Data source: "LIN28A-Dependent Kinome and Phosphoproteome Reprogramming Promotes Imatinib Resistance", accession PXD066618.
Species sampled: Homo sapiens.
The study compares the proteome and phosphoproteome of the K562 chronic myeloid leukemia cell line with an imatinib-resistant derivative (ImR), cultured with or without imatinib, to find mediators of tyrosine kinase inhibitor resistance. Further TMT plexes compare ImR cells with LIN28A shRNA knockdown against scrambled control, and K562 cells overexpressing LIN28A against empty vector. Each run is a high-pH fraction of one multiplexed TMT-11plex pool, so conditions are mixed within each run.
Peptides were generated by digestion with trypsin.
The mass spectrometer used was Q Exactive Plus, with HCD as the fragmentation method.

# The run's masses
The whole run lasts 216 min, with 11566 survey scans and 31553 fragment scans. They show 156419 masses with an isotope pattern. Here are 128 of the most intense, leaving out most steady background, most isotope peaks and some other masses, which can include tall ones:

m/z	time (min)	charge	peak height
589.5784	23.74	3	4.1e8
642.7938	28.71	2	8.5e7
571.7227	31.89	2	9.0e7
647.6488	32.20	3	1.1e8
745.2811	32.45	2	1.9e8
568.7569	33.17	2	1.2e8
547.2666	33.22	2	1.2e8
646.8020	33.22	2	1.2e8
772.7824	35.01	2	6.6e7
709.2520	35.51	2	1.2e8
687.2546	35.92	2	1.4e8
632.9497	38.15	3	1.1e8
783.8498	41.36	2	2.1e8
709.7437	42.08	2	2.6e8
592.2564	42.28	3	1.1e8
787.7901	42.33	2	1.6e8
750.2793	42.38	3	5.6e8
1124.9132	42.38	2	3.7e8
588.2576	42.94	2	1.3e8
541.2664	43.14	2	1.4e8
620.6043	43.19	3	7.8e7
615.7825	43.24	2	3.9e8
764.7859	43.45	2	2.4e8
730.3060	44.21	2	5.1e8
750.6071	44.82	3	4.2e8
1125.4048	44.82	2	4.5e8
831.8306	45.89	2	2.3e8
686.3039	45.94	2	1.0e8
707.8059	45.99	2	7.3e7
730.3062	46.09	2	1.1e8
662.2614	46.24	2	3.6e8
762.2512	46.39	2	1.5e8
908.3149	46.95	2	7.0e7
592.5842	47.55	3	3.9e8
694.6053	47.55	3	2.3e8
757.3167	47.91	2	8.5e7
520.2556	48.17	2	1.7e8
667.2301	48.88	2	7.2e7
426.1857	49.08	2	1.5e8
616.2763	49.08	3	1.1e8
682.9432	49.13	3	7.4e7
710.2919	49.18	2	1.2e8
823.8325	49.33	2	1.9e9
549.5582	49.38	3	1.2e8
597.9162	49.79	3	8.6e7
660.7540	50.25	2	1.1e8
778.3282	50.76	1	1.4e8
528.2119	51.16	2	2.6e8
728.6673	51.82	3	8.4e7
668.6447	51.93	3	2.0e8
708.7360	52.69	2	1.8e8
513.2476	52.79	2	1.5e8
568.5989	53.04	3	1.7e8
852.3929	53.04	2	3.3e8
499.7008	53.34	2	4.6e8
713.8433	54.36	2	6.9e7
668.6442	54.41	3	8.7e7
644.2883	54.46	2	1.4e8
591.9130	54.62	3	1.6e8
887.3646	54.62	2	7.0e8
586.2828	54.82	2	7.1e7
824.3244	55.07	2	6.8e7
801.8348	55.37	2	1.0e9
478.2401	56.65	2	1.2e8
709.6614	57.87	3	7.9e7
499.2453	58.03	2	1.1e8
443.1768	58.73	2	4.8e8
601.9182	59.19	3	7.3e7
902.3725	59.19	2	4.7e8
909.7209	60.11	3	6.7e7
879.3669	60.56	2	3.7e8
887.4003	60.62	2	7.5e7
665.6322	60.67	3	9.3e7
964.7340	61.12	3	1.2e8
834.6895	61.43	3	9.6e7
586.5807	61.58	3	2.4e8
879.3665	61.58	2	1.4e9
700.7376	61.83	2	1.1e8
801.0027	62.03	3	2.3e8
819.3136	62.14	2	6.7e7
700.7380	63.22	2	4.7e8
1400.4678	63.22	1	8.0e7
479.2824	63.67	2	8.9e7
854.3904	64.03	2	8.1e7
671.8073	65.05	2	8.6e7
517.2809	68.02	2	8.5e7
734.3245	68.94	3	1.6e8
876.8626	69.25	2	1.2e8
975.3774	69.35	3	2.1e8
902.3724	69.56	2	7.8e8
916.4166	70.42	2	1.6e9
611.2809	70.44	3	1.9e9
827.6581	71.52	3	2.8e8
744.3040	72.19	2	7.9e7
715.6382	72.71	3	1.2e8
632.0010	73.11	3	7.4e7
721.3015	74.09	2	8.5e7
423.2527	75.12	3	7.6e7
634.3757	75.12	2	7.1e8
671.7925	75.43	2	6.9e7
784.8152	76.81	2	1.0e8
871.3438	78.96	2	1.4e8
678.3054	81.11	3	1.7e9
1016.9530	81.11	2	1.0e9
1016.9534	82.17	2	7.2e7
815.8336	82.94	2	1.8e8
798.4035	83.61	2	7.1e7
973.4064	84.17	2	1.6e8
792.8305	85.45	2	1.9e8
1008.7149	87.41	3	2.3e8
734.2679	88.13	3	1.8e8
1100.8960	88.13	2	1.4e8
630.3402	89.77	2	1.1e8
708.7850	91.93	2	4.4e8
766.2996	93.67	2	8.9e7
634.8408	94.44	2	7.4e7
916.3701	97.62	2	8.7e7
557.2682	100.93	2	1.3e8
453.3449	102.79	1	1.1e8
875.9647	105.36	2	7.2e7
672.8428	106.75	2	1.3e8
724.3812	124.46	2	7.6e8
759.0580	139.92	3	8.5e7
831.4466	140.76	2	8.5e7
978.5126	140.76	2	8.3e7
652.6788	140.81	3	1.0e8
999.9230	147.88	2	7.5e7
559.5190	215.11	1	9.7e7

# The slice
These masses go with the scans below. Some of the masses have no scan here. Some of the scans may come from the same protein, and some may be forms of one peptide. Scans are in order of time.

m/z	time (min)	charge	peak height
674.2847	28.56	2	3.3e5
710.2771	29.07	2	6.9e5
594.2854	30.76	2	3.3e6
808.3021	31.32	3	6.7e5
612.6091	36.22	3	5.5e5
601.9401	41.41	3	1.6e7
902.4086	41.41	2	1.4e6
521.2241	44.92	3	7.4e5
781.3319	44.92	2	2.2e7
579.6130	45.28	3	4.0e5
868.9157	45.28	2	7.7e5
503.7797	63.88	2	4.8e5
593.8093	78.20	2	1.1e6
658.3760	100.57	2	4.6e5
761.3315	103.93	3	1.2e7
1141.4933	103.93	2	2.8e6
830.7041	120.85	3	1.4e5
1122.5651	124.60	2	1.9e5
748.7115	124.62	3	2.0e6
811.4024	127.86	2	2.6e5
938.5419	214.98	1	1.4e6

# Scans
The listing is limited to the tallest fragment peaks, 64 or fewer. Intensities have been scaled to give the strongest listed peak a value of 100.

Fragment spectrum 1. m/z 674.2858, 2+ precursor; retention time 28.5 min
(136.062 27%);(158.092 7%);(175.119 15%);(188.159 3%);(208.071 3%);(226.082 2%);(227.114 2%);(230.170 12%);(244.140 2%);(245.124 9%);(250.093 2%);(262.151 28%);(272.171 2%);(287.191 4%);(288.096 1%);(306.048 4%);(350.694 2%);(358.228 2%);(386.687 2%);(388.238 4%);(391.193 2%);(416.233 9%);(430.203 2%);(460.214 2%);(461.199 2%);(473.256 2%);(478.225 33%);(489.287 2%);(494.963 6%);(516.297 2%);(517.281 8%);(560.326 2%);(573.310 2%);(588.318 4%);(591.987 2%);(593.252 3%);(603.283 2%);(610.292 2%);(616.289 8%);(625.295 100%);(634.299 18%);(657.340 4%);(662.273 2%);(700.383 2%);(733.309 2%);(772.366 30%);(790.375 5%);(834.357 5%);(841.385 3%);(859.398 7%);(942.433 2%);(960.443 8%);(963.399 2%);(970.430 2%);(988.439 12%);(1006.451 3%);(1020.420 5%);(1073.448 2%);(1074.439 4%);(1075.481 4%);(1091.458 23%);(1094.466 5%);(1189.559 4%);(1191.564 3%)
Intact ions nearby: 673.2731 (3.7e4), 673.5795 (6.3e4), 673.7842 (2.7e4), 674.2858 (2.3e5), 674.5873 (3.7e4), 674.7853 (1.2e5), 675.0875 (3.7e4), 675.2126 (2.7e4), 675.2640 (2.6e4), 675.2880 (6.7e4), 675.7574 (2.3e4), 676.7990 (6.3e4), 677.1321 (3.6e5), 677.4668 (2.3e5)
Identified fragments:
175.119 y1 +R
262.151 y2 +S
391.193 y3 +E
478.225 y4 +S
593.252 y5 +D
287.191 b1 +[TMT6plex]-G
416.233 b2 +E
517.281 b3 +T
588.318 b4 +A
158.092 y1-17
244.140 y2-18
245.124 y2-17
460.214 y4-18
461.199 y4-17
662.273 y6-98
733.309 y7-98
834.357 y8-98
963.399 y9-98
657.340 b5-98
772.366 b6-98
859.398 b7-98
988.439 b8-98
1075.481 b9-98
388.238 a2
489.287 a3
560.326 a4
625.295 prec-98^2
230.170 tag ion
Best hit: [TMT6plex]-GETAS[Phospho]DSESR - secure, 99%

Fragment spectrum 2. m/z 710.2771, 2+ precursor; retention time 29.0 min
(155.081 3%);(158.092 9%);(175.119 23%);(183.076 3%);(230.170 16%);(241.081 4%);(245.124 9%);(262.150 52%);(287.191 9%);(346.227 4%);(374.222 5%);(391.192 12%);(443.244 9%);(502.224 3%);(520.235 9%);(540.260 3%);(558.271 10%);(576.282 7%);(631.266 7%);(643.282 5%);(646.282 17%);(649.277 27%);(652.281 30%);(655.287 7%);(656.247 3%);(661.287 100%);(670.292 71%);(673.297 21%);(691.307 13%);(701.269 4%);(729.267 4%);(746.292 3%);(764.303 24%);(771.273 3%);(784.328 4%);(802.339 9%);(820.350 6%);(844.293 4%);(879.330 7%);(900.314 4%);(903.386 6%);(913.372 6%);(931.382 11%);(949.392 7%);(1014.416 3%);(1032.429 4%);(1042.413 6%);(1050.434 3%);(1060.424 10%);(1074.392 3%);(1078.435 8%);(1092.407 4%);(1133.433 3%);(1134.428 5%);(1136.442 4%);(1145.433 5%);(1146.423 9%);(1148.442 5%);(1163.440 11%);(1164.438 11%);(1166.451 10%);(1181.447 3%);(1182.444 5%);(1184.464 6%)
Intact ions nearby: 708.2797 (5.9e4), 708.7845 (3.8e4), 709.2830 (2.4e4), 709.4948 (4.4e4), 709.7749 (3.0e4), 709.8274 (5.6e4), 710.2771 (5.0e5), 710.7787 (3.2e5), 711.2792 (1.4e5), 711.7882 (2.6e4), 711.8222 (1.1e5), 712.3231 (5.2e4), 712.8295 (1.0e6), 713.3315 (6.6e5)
Identified fragments:
175.119 y1 +R
262.150 y2 +S
391.192 y3 +E
520.235 y4 +E
649.277 y5 +E
764.303 y6 +D
879.330 y7 +D
287.191 b1 +[TMT6plex]-G
374.222 b2 +S
656.247 b4 +S[Phospho]D
771.273 b5 +D
900.314 b6 +E
158.092 y1-17
245.124 y2-17
502.224 y4-18
631.266 y5-18
746.292 y6-18
443.244 b3-98
558.271 b4-98
673.297 b5-98
802.339 b6-98
931.382 b7-98
1060.424 b8-98
346.227 a2
661.287 prec-98^2
701.269 prec-18^2
230.170 tag ion
Best hit: [TMT6plex]-GSS[Phospho]DDEEESR - secure, 98%

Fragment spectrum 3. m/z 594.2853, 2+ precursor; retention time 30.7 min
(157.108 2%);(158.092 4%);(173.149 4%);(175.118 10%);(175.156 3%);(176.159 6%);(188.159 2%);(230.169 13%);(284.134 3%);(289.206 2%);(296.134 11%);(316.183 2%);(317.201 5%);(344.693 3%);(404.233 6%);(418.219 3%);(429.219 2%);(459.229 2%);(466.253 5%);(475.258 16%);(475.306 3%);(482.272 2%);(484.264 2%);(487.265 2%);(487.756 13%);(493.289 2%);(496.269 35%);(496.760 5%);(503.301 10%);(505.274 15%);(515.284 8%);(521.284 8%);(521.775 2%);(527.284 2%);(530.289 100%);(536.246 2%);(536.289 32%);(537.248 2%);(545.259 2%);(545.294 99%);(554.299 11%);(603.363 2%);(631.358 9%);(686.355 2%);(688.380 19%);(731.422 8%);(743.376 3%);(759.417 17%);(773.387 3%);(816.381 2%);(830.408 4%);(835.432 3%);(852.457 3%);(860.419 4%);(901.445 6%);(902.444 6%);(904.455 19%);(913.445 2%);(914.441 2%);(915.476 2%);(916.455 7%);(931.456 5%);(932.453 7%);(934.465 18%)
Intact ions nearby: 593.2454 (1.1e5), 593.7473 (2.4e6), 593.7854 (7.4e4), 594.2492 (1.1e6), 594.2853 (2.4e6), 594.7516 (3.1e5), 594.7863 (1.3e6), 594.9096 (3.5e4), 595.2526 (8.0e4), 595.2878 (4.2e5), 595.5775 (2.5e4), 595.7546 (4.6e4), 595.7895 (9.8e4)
Identified fragments:
175.118 y1 +R
317.201 b1 +[TMT6plex]-S
404.233 b2 +S
503.301 b3 +V
631.358 b4 +Q
688.380 b5 +G
759.417 b6 +A
157.108 y1-18
158.092 y1-17
459.229 y5-98
686.355 y7-98
773.387 y8-98
915.476 b8-98
289.206 a1
475.306 a3
603.363 a4
731.422 a6
545.294 prec-98^2
230.169 tag ion
Best hit: [TMT6plex]-SSVQGASS[Phospho]R - favoured, 75%; or [TMT6plex]-SSVQGAS[Phospho]SR - outside chance, 25%
The doubt is over which residue is modified.

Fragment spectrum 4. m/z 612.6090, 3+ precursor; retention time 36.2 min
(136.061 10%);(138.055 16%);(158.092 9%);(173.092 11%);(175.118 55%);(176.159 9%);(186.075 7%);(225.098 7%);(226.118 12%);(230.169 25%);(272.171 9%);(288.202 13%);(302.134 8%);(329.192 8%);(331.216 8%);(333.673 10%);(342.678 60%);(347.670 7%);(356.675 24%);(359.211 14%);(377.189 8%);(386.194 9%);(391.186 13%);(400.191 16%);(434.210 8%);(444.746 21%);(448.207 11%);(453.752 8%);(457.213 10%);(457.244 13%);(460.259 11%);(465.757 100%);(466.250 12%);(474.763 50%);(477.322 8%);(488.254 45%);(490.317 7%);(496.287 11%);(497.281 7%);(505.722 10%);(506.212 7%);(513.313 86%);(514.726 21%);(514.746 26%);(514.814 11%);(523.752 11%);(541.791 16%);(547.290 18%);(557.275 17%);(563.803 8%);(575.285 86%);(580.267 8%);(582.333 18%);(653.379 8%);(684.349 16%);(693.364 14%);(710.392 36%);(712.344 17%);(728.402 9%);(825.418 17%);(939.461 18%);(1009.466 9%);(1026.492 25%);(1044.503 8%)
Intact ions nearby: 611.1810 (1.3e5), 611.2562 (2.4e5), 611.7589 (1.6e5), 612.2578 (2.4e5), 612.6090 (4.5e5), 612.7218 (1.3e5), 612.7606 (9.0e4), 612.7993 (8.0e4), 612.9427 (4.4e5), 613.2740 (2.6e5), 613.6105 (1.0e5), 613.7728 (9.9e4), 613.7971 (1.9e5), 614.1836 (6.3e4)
Identified fragments:
175.118 y1 +R
288.202 y2 +I
513.313 y4 +PQ
359.211 b1 +[TMT6plex]-E
488.254 b2 +E
575.285 b3 +S
712.344 b4 +H
356.675 b4^2
400.191 b5^2 +S
457.213 b6^2 +N
514.726 b7^2 +D
158.092 y1-17
496.287 y4-17
582.333 y5-98
710.392 y6-98
825.418 y7-98
939.461 y8-98
1026.492 y9-98
557.275 b3-18
347.670 b4-18^2
391.186 b5-18^2
448.207 b6-18^2
505.722 b7-18^2
506.212 b7-17^2
331.216 a1
460.259 a2
547.290 a3
684.349 a4
225.098 internal SH
226.118 internal PQ
230.169 tag ion
Best hit: [TMT6plex]-EESHSNDQS[Phospho]PQIR - secure, 99%

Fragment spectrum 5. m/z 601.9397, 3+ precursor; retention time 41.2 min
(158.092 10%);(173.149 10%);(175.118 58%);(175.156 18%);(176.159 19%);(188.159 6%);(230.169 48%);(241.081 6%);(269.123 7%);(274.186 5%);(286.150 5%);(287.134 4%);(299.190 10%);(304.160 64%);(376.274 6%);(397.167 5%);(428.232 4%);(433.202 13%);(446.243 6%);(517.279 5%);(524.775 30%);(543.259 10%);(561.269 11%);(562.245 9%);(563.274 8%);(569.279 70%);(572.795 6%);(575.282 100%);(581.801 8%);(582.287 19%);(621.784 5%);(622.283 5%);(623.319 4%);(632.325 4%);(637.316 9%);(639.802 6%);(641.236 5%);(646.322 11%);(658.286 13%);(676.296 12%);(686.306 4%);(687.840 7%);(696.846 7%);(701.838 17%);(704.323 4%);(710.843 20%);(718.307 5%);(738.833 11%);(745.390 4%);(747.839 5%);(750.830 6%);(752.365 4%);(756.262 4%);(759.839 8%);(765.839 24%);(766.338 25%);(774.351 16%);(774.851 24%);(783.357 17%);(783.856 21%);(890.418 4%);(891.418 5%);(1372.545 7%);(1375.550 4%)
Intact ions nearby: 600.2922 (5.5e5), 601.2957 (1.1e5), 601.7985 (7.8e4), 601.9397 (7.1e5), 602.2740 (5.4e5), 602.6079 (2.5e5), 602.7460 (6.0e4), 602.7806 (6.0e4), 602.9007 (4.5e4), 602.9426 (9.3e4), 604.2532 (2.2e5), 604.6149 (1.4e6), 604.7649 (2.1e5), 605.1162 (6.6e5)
Identified fragments:
175.118 y1 +R
304.160 y2 +E
433.202 y3 +E
562.245 y4 +E
524.775 y6^2 +K[TMT6plex]E
582.287 y7^2 +D
639.802 y8^2 +D
704.323 y9^2 +E
397.167 b1 +[TMT6plex]-S[Phospho]
641.236 b3 +ED
756.262 b4 +D
621.784 b6^2 +K[TMT6plex]E
686.306 b7^2 +E
750.830 b8^2 +E
158.092 y1-17
286.150 y2-18
287.134 y2-17
428.232 b2-98
543.259 b3-98
658.286 b4-98
572.795 b6-98^2
637.316 b7-98^2
701.838 b8-98^2
569.279 prec-98^3
745.390 internal K[TMT6plex]EEE
230.169 tag ion
622.283 b6^2 M+1
Best hit: [TMT6plex]-S[Phospho]EDDK[TMT6plex]EEEER - secure, 99%

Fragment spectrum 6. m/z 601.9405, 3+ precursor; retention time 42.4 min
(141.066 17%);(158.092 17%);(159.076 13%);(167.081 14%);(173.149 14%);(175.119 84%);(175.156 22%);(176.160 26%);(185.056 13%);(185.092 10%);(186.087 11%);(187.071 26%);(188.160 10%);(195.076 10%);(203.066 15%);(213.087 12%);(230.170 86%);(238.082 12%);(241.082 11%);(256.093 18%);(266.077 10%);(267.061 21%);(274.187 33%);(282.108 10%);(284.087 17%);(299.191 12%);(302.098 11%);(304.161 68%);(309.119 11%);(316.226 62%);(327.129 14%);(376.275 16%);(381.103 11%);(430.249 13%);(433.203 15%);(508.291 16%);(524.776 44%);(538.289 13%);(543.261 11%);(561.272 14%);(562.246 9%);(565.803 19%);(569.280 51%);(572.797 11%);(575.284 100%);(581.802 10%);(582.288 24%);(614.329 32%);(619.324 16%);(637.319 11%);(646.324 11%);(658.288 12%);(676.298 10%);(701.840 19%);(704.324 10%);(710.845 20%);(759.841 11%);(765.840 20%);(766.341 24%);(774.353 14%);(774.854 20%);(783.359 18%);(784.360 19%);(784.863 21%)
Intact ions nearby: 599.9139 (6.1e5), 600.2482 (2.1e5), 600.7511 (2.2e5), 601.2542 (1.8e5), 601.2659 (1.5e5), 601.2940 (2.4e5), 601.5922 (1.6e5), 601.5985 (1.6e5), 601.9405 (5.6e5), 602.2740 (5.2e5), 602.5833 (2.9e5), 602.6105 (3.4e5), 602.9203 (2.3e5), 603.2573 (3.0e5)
Same precursor as scan 5. The peaks in common include scan 5's y1, y2, y3, y4, y6^2, y7^2 and y9^2.
Identified fragments:
175.119 y1 +R
304.161 y2 +E
433.203 y3 +E
562.246 y4 +E
524.776 y6^2 +K[TMT6plex]E
582.288 y7^2 +D
704.324 y9^2 +ED
158.092 y1-17
543.261 b3-98
658.288 b4-98
572.797 b6-98^2
637.319 b7-98^2
701.840 b8-98^2
569.280 prec-98^3
230.170 tag ion
Best hit: [TMT6plex]-S[Phospho]EDDK[TMT6plex]EEEER - secure, 99%

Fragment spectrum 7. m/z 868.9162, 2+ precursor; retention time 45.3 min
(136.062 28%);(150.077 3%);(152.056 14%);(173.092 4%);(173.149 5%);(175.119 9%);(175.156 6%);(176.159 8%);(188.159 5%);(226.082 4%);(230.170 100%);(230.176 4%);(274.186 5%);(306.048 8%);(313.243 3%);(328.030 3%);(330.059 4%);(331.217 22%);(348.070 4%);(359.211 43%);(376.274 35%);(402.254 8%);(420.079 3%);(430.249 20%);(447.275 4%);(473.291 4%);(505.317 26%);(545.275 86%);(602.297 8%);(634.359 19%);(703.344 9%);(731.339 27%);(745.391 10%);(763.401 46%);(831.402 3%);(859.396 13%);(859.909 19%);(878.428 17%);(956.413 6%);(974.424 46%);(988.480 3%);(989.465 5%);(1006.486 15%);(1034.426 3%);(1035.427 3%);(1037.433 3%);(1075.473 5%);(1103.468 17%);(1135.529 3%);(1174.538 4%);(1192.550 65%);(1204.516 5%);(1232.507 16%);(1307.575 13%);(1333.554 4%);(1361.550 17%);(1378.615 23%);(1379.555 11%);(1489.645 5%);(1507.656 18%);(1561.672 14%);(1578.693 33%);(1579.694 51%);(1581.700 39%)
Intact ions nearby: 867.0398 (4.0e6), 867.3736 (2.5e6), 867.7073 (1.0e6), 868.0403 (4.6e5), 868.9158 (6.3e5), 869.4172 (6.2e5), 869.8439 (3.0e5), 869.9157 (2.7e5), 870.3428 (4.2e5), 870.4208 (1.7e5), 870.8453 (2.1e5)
Identified fragments:
376.274 y1 +K[TMT6plex]
505.317 y2 +E
634.359 y3 +E
763.401 y4 +E
878.428 y5 +D
1006.486 y6 +Q
1135.529 y7 +E
1192.550 y8 +G
1307.575 y9 +D
1378.615 y10 +A
359.211 b1 +[TMT6plex]-E
430.249 b2 +A
545.275 b3 +D
602.297 b4 +G
731.339 b5 +E
859.396 b6 +Q
974.424 b7 +D
1103.468 b8 +E
1232.507 b9 +E
1361.550 b10 +E
745.391 y4-18
988.480 y6-18
989.465 y6-17
1174.538 y8-18
956.413 b7-18
331.217 a1
402.254 a2
703.344 a5
831.402 a6
1075.473 a8
1204.516 a9
1333.554 a10
859.909 prec-18^2
230.170 tag ion
Best hit: [TMT6plex]-EADGEQDEEEK[TMT6plex] - secure, 99%

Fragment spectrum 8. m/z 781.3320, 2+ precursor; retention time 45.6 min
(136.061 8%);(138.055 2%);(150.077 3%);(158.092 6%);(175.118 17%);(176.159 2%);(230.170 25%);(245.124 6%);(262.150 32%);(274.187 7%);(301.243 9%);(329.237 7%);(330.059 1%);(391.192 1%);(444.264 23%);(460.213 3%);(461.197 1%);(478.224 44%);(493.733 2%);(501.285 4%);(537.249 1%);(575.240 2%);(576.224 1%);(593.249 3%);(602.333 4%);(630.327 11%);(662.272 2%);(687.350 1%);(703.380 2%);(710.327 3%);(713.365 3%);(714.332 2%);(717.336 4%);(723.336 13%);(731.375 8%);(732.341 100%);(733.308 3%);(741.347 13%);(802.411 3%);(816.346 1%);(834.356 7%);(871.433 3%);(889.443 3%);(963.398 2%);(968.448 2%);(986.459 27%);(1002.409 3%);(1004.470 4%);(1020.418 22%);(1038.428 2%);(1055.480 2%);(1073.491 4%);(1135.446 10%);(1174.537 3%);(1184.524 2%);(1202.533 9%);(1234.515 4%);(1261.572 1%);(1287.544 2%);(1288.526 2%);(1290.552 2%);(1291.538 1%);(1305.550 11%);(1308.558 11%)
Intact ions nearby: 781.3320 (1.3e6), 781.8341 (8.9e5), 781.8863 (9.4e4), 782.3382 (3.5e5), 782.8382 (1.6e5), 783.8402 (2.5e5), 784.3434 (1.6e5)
Relative to scan 1, this peptide measures about 214.09 Da heavier. Recurring here: scan 1's y1, y2, y3, y4 and y5. Shifted by that mass: that scan's b1 to 501.285 (b3 here), b2 to 630.327 (b4 here), b3 to 731.375 (b5 here), b4 to 802.411 (b6 here).
Identified fragments:
175.118 y1 +R
262.150 y2 +S
391.192 y3 +E
478.224 y4 +S
593.249 y5 +D
329.237 b1 +[TMT6plex]-V
444.264 b2 +D
501.285 b3 +G
630.327 b4 +E
731.375 b5 +T
802.411 b6 +A
158.092 y1-17
245.124 y2-17
460.213 y4-18
461.197 y4-17
575.240 y5-18
576.224 y5-17
662.272 y6-98
733.308 y7-98
834.356 y8-98
963.398 y9-98
1020.418 y10-98
1135.446 y11-98
713.365 b5-18
871.433 b7-98
986.459 b8-98
1073.491 b9-98
1202.533 b10-98
301.243 a1
602.333 a4
703.380 a5
732.341 prec-98^2
230.170 tag ion
Best hit: [TMT6plex]-VDGETAS[Phospho]DSESR - secure, 98%

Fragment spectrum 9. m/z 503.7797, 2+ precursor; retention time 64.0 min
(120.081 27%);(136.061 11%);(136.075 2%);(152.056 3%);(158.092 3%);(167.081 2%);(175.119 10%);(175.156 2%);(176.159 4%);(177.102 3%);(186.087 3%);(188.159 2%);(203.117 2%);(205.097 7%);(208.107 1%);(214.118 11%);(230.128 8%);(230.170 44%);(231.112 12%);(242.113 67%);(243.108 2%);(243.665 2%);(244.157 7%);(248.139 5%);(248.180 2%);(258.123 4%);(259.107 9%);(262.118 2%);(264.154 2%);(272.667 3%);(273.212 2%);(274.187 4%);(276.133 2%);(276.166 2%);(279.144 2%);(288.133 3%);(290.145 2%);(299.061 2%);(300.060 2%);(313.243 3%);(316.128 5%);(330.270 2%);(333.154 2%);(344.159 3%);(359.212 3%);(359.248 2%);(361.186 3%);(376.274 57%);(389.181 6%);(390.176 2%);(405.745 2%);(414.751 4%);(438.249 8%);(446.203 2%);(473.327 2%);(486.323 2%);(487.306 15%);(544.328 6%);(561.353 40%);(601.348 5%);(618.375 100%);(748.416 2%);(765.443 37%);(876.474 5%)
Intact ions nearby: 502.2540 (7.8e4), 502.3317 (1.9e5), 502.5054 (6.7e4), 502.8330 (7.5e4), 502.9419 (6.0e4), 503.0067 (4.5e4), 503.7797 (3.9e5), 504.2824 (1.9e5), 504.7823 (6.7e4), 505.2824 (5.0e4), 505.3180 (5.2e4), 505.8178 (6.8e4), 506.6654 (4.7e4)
Identified fragments:
376.274 y1 +K[TMT6plex]
561.353 y3 +GQ
618.375 y4 +G
765.443 y5 +F
242.113 b2 +[Acetyl]-AQ
389.181 b3 +F
446.203 b4 +G
359.248 y1-17
486.323 y2-18
487.306 y2-17
544.328 y3-17
601.348 y4-17
748.416 y5-17
876.474 y6-17
214.118 a2
361.186 a3
158.092 internal GQ-28
177.102 internal FG-28
186.087 internal GQ
205.097 internal FG
243.108 internal GGQ
248.139 internal QF-28
262.118 internal FGG
276.133 internal QF
333.154 internal QFG
390.176 internal QFGG
120.081 imm(F)
230.170 tag ion
Best hit: [Acetyl]-AQFGGQK[TMT6plex] - probable, 95%

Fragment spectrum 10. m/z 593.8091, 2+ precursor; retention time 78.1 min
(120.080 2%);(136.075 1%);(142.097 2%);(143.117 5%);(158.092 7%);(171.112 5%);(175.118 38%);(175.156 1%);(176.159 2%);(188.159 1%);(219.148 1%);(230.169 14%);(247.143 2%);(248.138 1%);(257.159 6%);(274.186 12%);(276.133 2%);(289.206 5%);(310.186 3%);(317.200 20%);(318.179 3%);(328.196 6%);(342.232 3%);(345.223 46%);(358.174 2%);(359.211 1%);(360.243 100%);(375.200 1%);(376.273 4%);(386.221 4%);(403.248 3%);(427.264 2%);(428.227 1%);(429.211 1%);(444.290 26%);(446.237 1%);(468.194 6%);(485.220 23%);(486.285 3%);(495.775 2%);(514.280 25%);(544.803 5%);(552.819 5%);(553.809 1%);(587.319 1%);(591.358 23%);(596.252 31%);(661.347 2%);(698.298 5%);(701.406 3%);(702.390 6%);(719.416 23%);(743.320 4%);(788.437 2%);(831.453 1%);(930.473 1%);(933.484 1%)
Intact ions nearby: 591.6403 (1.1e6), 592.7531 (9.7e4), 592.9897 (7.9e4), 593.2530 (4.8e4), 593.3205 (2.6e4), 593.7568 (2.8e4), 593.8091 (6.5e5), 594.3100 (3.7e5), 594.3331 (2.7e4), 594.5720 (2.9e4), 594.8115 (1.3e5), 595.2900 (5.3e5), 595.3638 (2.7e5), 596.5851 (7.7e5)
Identified fragments:
175.118 y1 +R
274.186 y2 +V
345.223 y3 +A
444.290 y4 +V
591.358 y5 +F
719.416 y6 +Q
317.200 b1 +[TMT6plex]-S
468.194 b2 +C[Trioxidation]
596.252 b3 +Q
743.320 b4 +F
158.092 y1-17
257.159 y2-17
328.196 y3-17
427.264 y4-17
702.390 y6-17
289.206 a1
143.117 internal VA-28
171.112 internal VA
219.148 internal FV-28
247.143 internal FV
248.138 internal QF-28
276.133 internal QF
318.179 internal FVA
375.200 internal QFV
446.237 internal QFVA
120.080 imm(F)
230.169 tag ion
Best hit: [TMT6plex]-SC[Trioxidation]QFVAVR - probable, 90%

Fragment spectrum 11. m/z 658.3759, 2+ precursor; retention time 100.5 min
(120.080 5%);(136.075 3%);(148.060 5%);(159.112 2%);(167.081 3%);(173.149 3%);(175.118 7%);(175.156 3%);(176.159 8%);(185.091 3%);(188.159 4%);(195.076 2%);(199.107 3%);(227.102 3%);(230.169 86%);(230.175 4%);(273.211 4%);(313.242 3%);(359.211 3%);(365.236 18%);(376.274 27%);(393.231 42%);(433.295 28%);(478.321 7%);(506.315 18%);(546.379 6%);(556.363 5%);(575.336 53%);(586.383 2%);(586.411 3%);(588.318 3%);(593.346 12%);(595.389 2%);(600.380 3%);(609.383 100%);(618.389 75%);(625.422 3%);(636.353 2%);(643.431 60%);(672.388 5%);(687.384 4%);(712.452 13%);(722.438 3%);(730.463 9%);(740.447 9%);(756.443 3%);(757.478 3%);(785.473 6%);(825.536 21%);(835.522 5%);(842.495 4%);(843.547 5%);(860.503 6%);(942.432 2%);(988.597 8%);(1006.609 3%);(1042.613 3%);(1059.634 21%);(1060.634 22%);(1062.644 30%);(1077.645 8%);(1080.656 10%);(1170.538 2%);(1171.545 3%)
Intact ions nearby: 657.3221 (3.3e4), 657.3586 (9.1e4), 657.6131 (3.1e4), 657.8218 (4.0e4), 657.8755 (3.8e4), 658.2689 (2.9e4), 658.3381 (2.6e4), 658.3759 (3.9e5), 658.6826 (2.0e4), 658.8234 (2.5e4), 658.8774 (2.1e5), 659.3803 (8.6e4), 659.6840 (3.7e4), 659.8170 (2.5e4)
Identified fragments:
376.274 y1 +K[TMT6plex]
433.295 y2 +G
546.379 y3 +L
643.431 y4 +P
393.231 b1 +[TMT6plex]-Y
506.315 b2 +L
625.422 y4-18
712.452 y5-98
825.536 y6-98
575.336 b3-98
672.388 b4-98
785.473 b5-98
842.495 b6-98
365.236 a1
478.321 a2
609.383 prec-98^2
136.075 imm(Y)
230.169 tag ion
Best hit: [TMT6plex]-YLS[Phospho]PLGK[TMT6plex] - secure, 99%

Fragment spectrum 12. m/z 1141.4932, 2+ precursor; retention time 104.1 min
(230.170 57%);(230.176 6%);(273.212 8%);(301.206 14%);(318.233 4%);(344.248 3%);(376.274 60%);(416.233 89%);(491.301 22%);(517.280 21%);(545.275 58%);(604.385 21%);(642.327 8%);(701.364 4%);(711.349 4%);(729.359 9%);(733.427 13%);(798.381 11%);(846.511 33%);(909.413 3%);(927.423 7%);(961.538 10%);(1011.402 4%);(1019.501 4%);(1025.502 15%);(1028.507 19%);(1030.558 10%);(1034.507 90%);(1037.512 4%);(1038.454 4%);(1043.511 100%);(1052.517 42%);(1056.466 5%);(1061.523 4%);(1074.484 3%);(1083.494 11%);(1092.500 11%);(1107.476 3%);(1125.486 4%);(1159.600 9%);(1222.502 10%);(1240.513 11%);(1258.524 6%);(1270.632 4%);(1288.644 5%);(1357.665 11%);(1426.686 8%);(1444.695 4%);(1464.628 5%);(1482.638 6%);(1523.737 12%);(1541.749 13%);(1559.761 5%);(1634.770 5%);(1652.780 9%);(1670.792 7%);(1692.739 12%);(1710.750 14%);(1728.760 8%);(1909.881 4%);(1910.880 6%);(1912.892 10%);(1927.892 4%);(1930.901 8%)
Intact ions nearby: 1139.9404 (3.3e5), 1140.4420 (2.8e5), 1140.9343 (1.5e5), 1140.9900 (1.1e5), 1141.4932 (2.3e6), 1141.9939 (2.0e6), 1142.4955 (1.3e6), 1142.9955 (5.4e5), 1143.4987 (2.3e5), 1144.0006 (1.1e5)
Identified fragments:
376.274 y1 +K[TMT6plex]
491.301 y2 +D
604.385 y3 +I
733.427 y4 +E
846.511 y5 +L
961.538 y6 +D
301.206 b1 +[TMT6plex]-A
416.233 b2 +D
545.275 b3 +E
642.327 b4 +P
729.359 b5 +S
1030.558 y7-98
1159.600 y8-98
1288.644 y9-98
711.349 b5-18
798.381 b6-98
927.423 b7-98
1056.466 b8-98
273.212 a1
517.280 a3
701.364 a5
1092.500 prec-98^2
230.170 tag ion
Best hit: [TMT6plex]-ADEPSS[Phospho]EES[Phospho]DLEIDK[TMT6plex] - probable, 95%

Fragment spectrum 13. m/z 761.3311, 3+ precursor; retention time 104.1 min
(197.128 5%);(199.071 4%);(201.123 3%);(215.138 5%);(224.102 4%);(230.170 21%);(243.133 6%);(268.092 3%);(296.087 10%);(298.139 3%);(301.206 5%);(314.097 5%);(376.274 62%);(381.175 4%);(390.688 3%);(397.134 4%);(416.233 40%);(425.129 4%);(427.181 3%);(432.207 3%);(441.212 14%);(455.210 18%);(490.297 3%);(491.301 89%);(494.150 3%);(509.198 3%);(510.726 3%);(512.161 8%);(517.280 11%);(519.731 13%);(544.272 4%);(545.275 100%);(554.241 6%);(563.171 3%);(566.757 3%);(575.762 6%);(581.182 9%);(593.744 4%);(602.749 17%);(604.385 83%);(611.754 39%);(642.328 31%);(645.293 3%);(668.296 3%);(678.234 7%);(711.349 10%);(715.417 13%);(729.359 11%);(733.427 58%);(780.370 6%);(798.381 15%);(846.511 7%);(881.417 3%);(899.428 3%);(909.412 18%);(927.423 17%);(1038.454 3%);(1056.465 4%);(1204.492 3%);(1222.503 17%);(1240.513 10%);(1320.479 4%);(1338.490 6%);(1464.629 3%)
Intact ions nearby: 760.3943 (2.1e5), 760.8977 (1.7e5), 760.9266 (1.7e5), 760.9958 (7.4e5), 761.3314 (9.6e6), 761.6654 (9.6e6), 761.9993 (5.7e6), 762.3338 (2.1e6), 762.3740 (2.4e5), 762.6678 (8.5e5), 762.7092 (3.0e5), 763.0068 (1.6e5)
The same neutral mass as scan 12, in a different charge state and at about the same time. The peaks in common include scan 12's b3, b4, b5, y1, y2, y3, y4 and y5.
Identified fragments:
376.274 y1 +K[TMT6plex]
491.301 y2 +D
604.385 y3 +I
733.427 y4 +E
846.511 y5 +L
301.206 b1 +[TMT6plex]-A
416.233 b2 +D
545.275 b3 +E
642.328 b4 +P
729.359 b5 +S
715.417 y4-18
711.349 b5-18
798.381 b6-98
927.423 b7-98
1056.465 b8-98
1338.490 b10-98
517.280 a3
215.138 internal LE-28
243.133 internal LE
230.170 tag ion
Best hit: [TMT6plex]-ADEPSS[Phospho]EES[Phospho]DLEIDK[TMT6plex] - probable, 95%

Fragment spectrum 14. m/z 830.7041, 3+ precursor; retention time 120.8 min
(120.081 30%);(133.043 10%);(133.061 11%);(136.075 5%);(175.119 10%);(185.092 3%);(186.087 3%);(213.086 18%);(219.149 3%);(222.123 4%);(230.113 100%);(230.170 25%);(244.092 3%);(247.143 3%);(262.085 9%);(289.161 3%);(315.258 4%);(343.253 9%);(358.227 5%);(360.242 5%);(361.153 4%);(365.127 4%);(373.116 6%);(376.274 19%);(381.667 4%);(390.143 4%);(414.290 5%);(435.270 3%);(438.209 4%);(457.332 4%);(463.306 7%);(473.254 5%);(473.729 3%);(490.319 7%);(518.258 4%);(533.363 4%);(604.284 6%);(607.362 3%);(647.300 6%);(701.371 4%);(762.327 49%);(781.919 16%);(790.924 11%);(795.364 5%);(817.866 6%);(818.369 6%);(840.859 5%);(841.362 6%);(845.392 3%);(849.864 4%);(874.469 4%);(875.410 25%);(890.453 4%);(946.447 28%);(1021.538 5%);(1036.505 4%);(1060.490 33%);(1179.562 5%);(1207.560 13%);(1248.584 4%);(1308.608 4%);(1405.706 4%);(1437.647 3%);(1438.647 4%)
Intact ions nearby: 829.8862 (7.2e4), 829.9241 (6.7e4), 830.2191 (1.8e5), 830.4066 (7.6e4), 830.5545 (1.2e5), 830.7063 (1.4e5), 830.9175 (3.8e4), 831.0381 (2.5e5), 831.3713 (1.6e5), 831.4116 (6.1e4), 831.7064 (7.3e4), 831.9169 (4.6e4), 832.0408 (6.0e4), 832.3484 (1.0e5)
Identified fragments:
133.061 y1 +N
230.113 y2 +P
390.143 y3 +C[Carbamidomethyl]
358.227 b1 +[TMT6plex]-Q
518.258 b2 +C[Carbamidomethyl]
647.300 b3 +E
762.327 b4 +D
875.410 b5 +L
946.447 b6 +A
1060.490 b7 +N
1207.560 b8 +F
1308.608 b9 +T
1437.647 b10 +E
213.086 y2-17
373.116 y3-17
1179.562 a8
186.087 internal AN
219.149 internal VF-28
244.092 internal EN
247.143 internal VF
262.085 internal NM[Oxidation]
361.153 internal NM[Oxidation]V
365.127 internal FGC[Carbamidomethyl]
120.081 imm(F)
133.043 imm(C(cam))
230.170 tag ion
1438.647 b10 M+1
Best hit: [TMT6plex]-QC[Carbamidomethyl]EDLANFTENM[Oxidation]VVFGC[Carbamidomethyl]PN - secure, 99%

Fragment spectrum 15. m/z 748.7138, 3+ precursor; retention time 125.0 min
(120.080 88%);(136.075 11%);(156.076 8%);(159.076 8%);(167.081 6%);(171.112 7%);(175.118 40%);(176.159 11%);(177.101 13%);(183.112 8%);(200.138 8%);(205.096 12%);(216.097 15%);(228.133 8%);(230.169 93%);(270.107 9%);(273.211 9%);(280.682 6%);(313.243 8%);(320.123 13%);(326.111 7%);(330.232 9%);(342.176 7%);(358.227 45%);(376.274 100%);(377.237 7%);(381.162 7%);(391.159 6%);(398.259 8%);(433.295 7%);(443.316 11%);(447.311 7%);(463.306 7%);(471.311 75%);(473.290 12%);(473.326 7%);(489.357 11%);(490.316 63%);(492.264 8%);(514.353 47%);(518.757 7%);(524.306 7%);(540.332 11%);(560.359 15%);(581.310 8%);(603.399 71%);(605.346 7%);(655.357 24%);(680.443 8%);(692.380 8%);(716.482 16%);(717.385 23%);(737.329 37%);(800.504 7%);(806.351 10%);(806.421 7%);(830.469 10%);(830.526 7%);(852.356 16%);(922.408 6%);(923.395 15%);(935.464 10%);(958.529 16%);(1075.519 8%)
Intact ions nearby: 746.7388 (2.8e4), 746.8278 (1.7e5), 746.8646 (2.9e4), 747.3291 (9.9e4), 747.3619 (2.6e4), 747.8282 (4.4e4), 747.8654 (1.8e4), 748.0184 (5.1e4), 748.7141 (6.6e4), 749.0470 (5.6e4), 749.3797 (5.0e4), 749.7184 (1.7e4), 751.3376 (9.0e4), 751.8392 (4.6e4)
Identified fragments:
175.118 y1 +R
717.385 y7
830.469 y8 +I
958.529 y10 +GA
492.264 b2 +[TMT6plex]-DF
605.346 b3 +L
692.380 b4 +S
806.421 b5 +N
935.464 b6 +E
342.176 y3-17
228.133 y4-17^2
1075.519 b8-98
120.080 imm(F)
230.169 tag ion
Best hit: [TMT6plex]-DFLSNEAS[Phospho]LGAIGTSLPSR - probable, 90%

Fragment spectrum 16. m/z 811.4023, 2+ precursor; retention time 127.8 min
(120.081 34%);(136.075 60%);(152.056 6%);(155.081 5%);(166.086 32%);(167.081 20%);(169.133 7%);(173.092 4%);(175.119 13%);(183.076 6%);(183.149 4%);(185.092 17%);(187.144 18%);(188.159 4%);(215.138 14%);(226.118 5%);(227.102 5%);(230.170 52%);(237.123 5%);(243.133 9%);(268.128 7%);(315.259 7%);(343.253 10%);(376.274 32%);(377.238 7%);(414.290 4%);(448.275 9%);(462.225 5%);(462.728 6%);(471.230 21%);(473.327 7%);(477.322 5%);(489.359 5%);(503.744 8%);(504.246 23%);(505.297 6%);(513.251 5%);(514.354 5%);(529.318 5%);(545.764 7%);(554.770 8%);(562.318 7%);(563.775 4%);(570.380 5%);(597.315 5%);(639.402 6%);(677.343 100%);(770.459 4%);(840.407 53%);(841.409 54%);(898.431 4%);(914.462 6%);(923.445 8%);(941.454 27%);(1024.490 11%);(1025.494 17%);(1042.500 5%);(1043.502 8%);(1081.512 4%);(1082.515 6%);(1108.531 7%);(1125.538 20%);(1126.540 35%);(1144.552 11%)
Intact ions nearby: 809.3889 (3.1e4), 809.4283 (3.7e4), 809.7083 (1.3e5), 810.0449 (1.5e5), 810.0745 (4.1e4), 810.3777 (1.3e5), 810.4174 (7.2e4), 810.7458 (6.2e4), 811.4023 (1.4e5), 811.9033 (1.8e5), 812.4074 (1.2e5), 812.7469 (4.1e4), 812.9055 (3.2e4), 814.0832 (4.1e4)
Identified fragments:
166.086 y1 +F
237.123 y2 +A
377.238 b1 +[TMT6plex]-F
448.275 b2 +A
505.297 b3 +G
562.318 b4 +G
677.343 b5 +D
840.407 b6 +Y
941.454 b7 +T
1042.500 b8 +T
923.445 b7-18
1024.490 b8-18
1125.538 b9-18
187.144 internal TI-28
215.138 internal TI
243.133 internal IE
120.081 imm(F)
136.075 imm(Y)
230.170 tag ion
841.409 b6 M+1
Best hit: [TMT6plex]-FAGGDYTTTIEAF - secure, 99%

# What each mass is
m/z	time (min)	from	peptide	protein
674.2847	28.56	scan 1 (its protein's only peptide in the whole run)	[TMT6plex]-GETAS[Phospho]DSESR	CDS2 (rests on one peptide)
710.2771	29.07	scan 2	[TMT6plex]-GSS[Phospho]DDEEESR	ATAD5
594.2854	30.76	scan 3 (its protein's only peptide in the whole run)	[TMT6plex]-SSVQGASS[Phospho]R (site uncertain)	BAG3 (rests on one peptide)
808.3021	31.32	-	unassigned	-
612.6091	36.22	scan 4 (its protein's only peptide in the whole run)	[TMT6plex]-EESHSNDQS[Phospho]PQIR	EML4 (rests on one peptide)
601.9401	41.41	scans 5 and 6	[TMT6plex]-S[Phospho]EDDK[TMT6plex]EEEER	CCAR1
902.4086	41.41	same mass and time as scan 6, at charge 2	[TMT6plex]-S[Phospho]EDDK[TMT6plex]EEEER	CCAR1
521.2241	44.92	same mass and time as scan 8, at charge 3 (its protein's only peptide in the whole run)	[TMT6plex]-VDGETAS[Phospho]DSESR	CDS2 (rests on one peptide)
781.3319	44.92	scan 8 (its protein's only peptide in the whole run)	[TMT6plex]-VDGETAS[Phospho]DSESR	CDS2 (rests on one peptide)
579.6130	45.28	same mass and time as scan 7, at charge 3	[TMT6plex]-EADGEQDEEEK[TMT6plex]	CCAR1
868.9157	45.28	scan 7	[TMT6plex]-EADGEQDEEEK[TMT6plex]	CCAR1
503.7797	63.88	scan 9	[Acetyl]-AQFGGQK[TMT6plex]	CCAR1
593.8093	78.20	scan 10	[TMT6plex]-SC[Trioxidation]QFVAVR	EPRS1
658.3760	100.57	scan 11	[TMT6plex]-YLS[Phospho]PLGK[TMT6plex]	ATAD5
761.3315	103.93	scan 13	[TMT6plex]-ADEPSS[Phospho]EES[Phospho]DLEIDK[TMT6plex]	ST13P4 (or a close relative)
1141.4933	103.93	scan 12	[TMT6plex]-ADEPSS[Phospho]EES[Phospho]DLEIDK[TMT6plex]	ST13P4 (or a close relative)
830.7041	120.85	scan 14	[TMT6plex]-QC[Carbamidomethyl]EDLANFTENM[Oxidation]VVFGC[Carbamidomethyl]PN	C3 of Bos taurus, a contaminant
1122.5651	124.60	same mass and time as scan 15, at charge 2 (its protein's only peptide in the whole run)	[TMT6plex]-DFLSNEAS[Phospho]LGAIGTSLPSR	ANKIB1 (rests on one peptide)
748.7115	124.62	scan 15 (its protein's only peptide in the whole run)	[TMT6plex]-DFLSNEAS[Phospho]LGAIGTSLPSR	ANKIB1 (rests on one peptide)
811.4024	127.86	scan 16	[TMT6plex]-FAGGDYTTTIEAF	EPRS1
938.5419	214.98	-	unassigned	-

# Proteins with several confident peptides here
- Scans 1 and 8: 2 peptides of Phosphatidate cytidylyltransferase 2 (CDS2, O95674). These scans cover residues 27-38 of its 445 residues.
- Scans 2 and 11: 2 peptides of ATPase family AAA domain-containing protein 5 (ATAD5, Q96QE3). These scans cover residues 42-48 and 1114-1123 of its 1844 residues.
- Scans 5, 6, 7 and 9: 3 peptides of Cell division cycle and apoptosis regulator protein 1 (CCAR1, Q8IX12). These scans cover residues 2-8, 607-617 and 697-706 of its 1150 residues.
- Scans 10 and 16: 2 peptides of Bifunctional glutamate/proline--tRNA ligase (EPRS1, P07814). These scans cover residues 1216-1228 and 1376-1383 of its 1512 residues.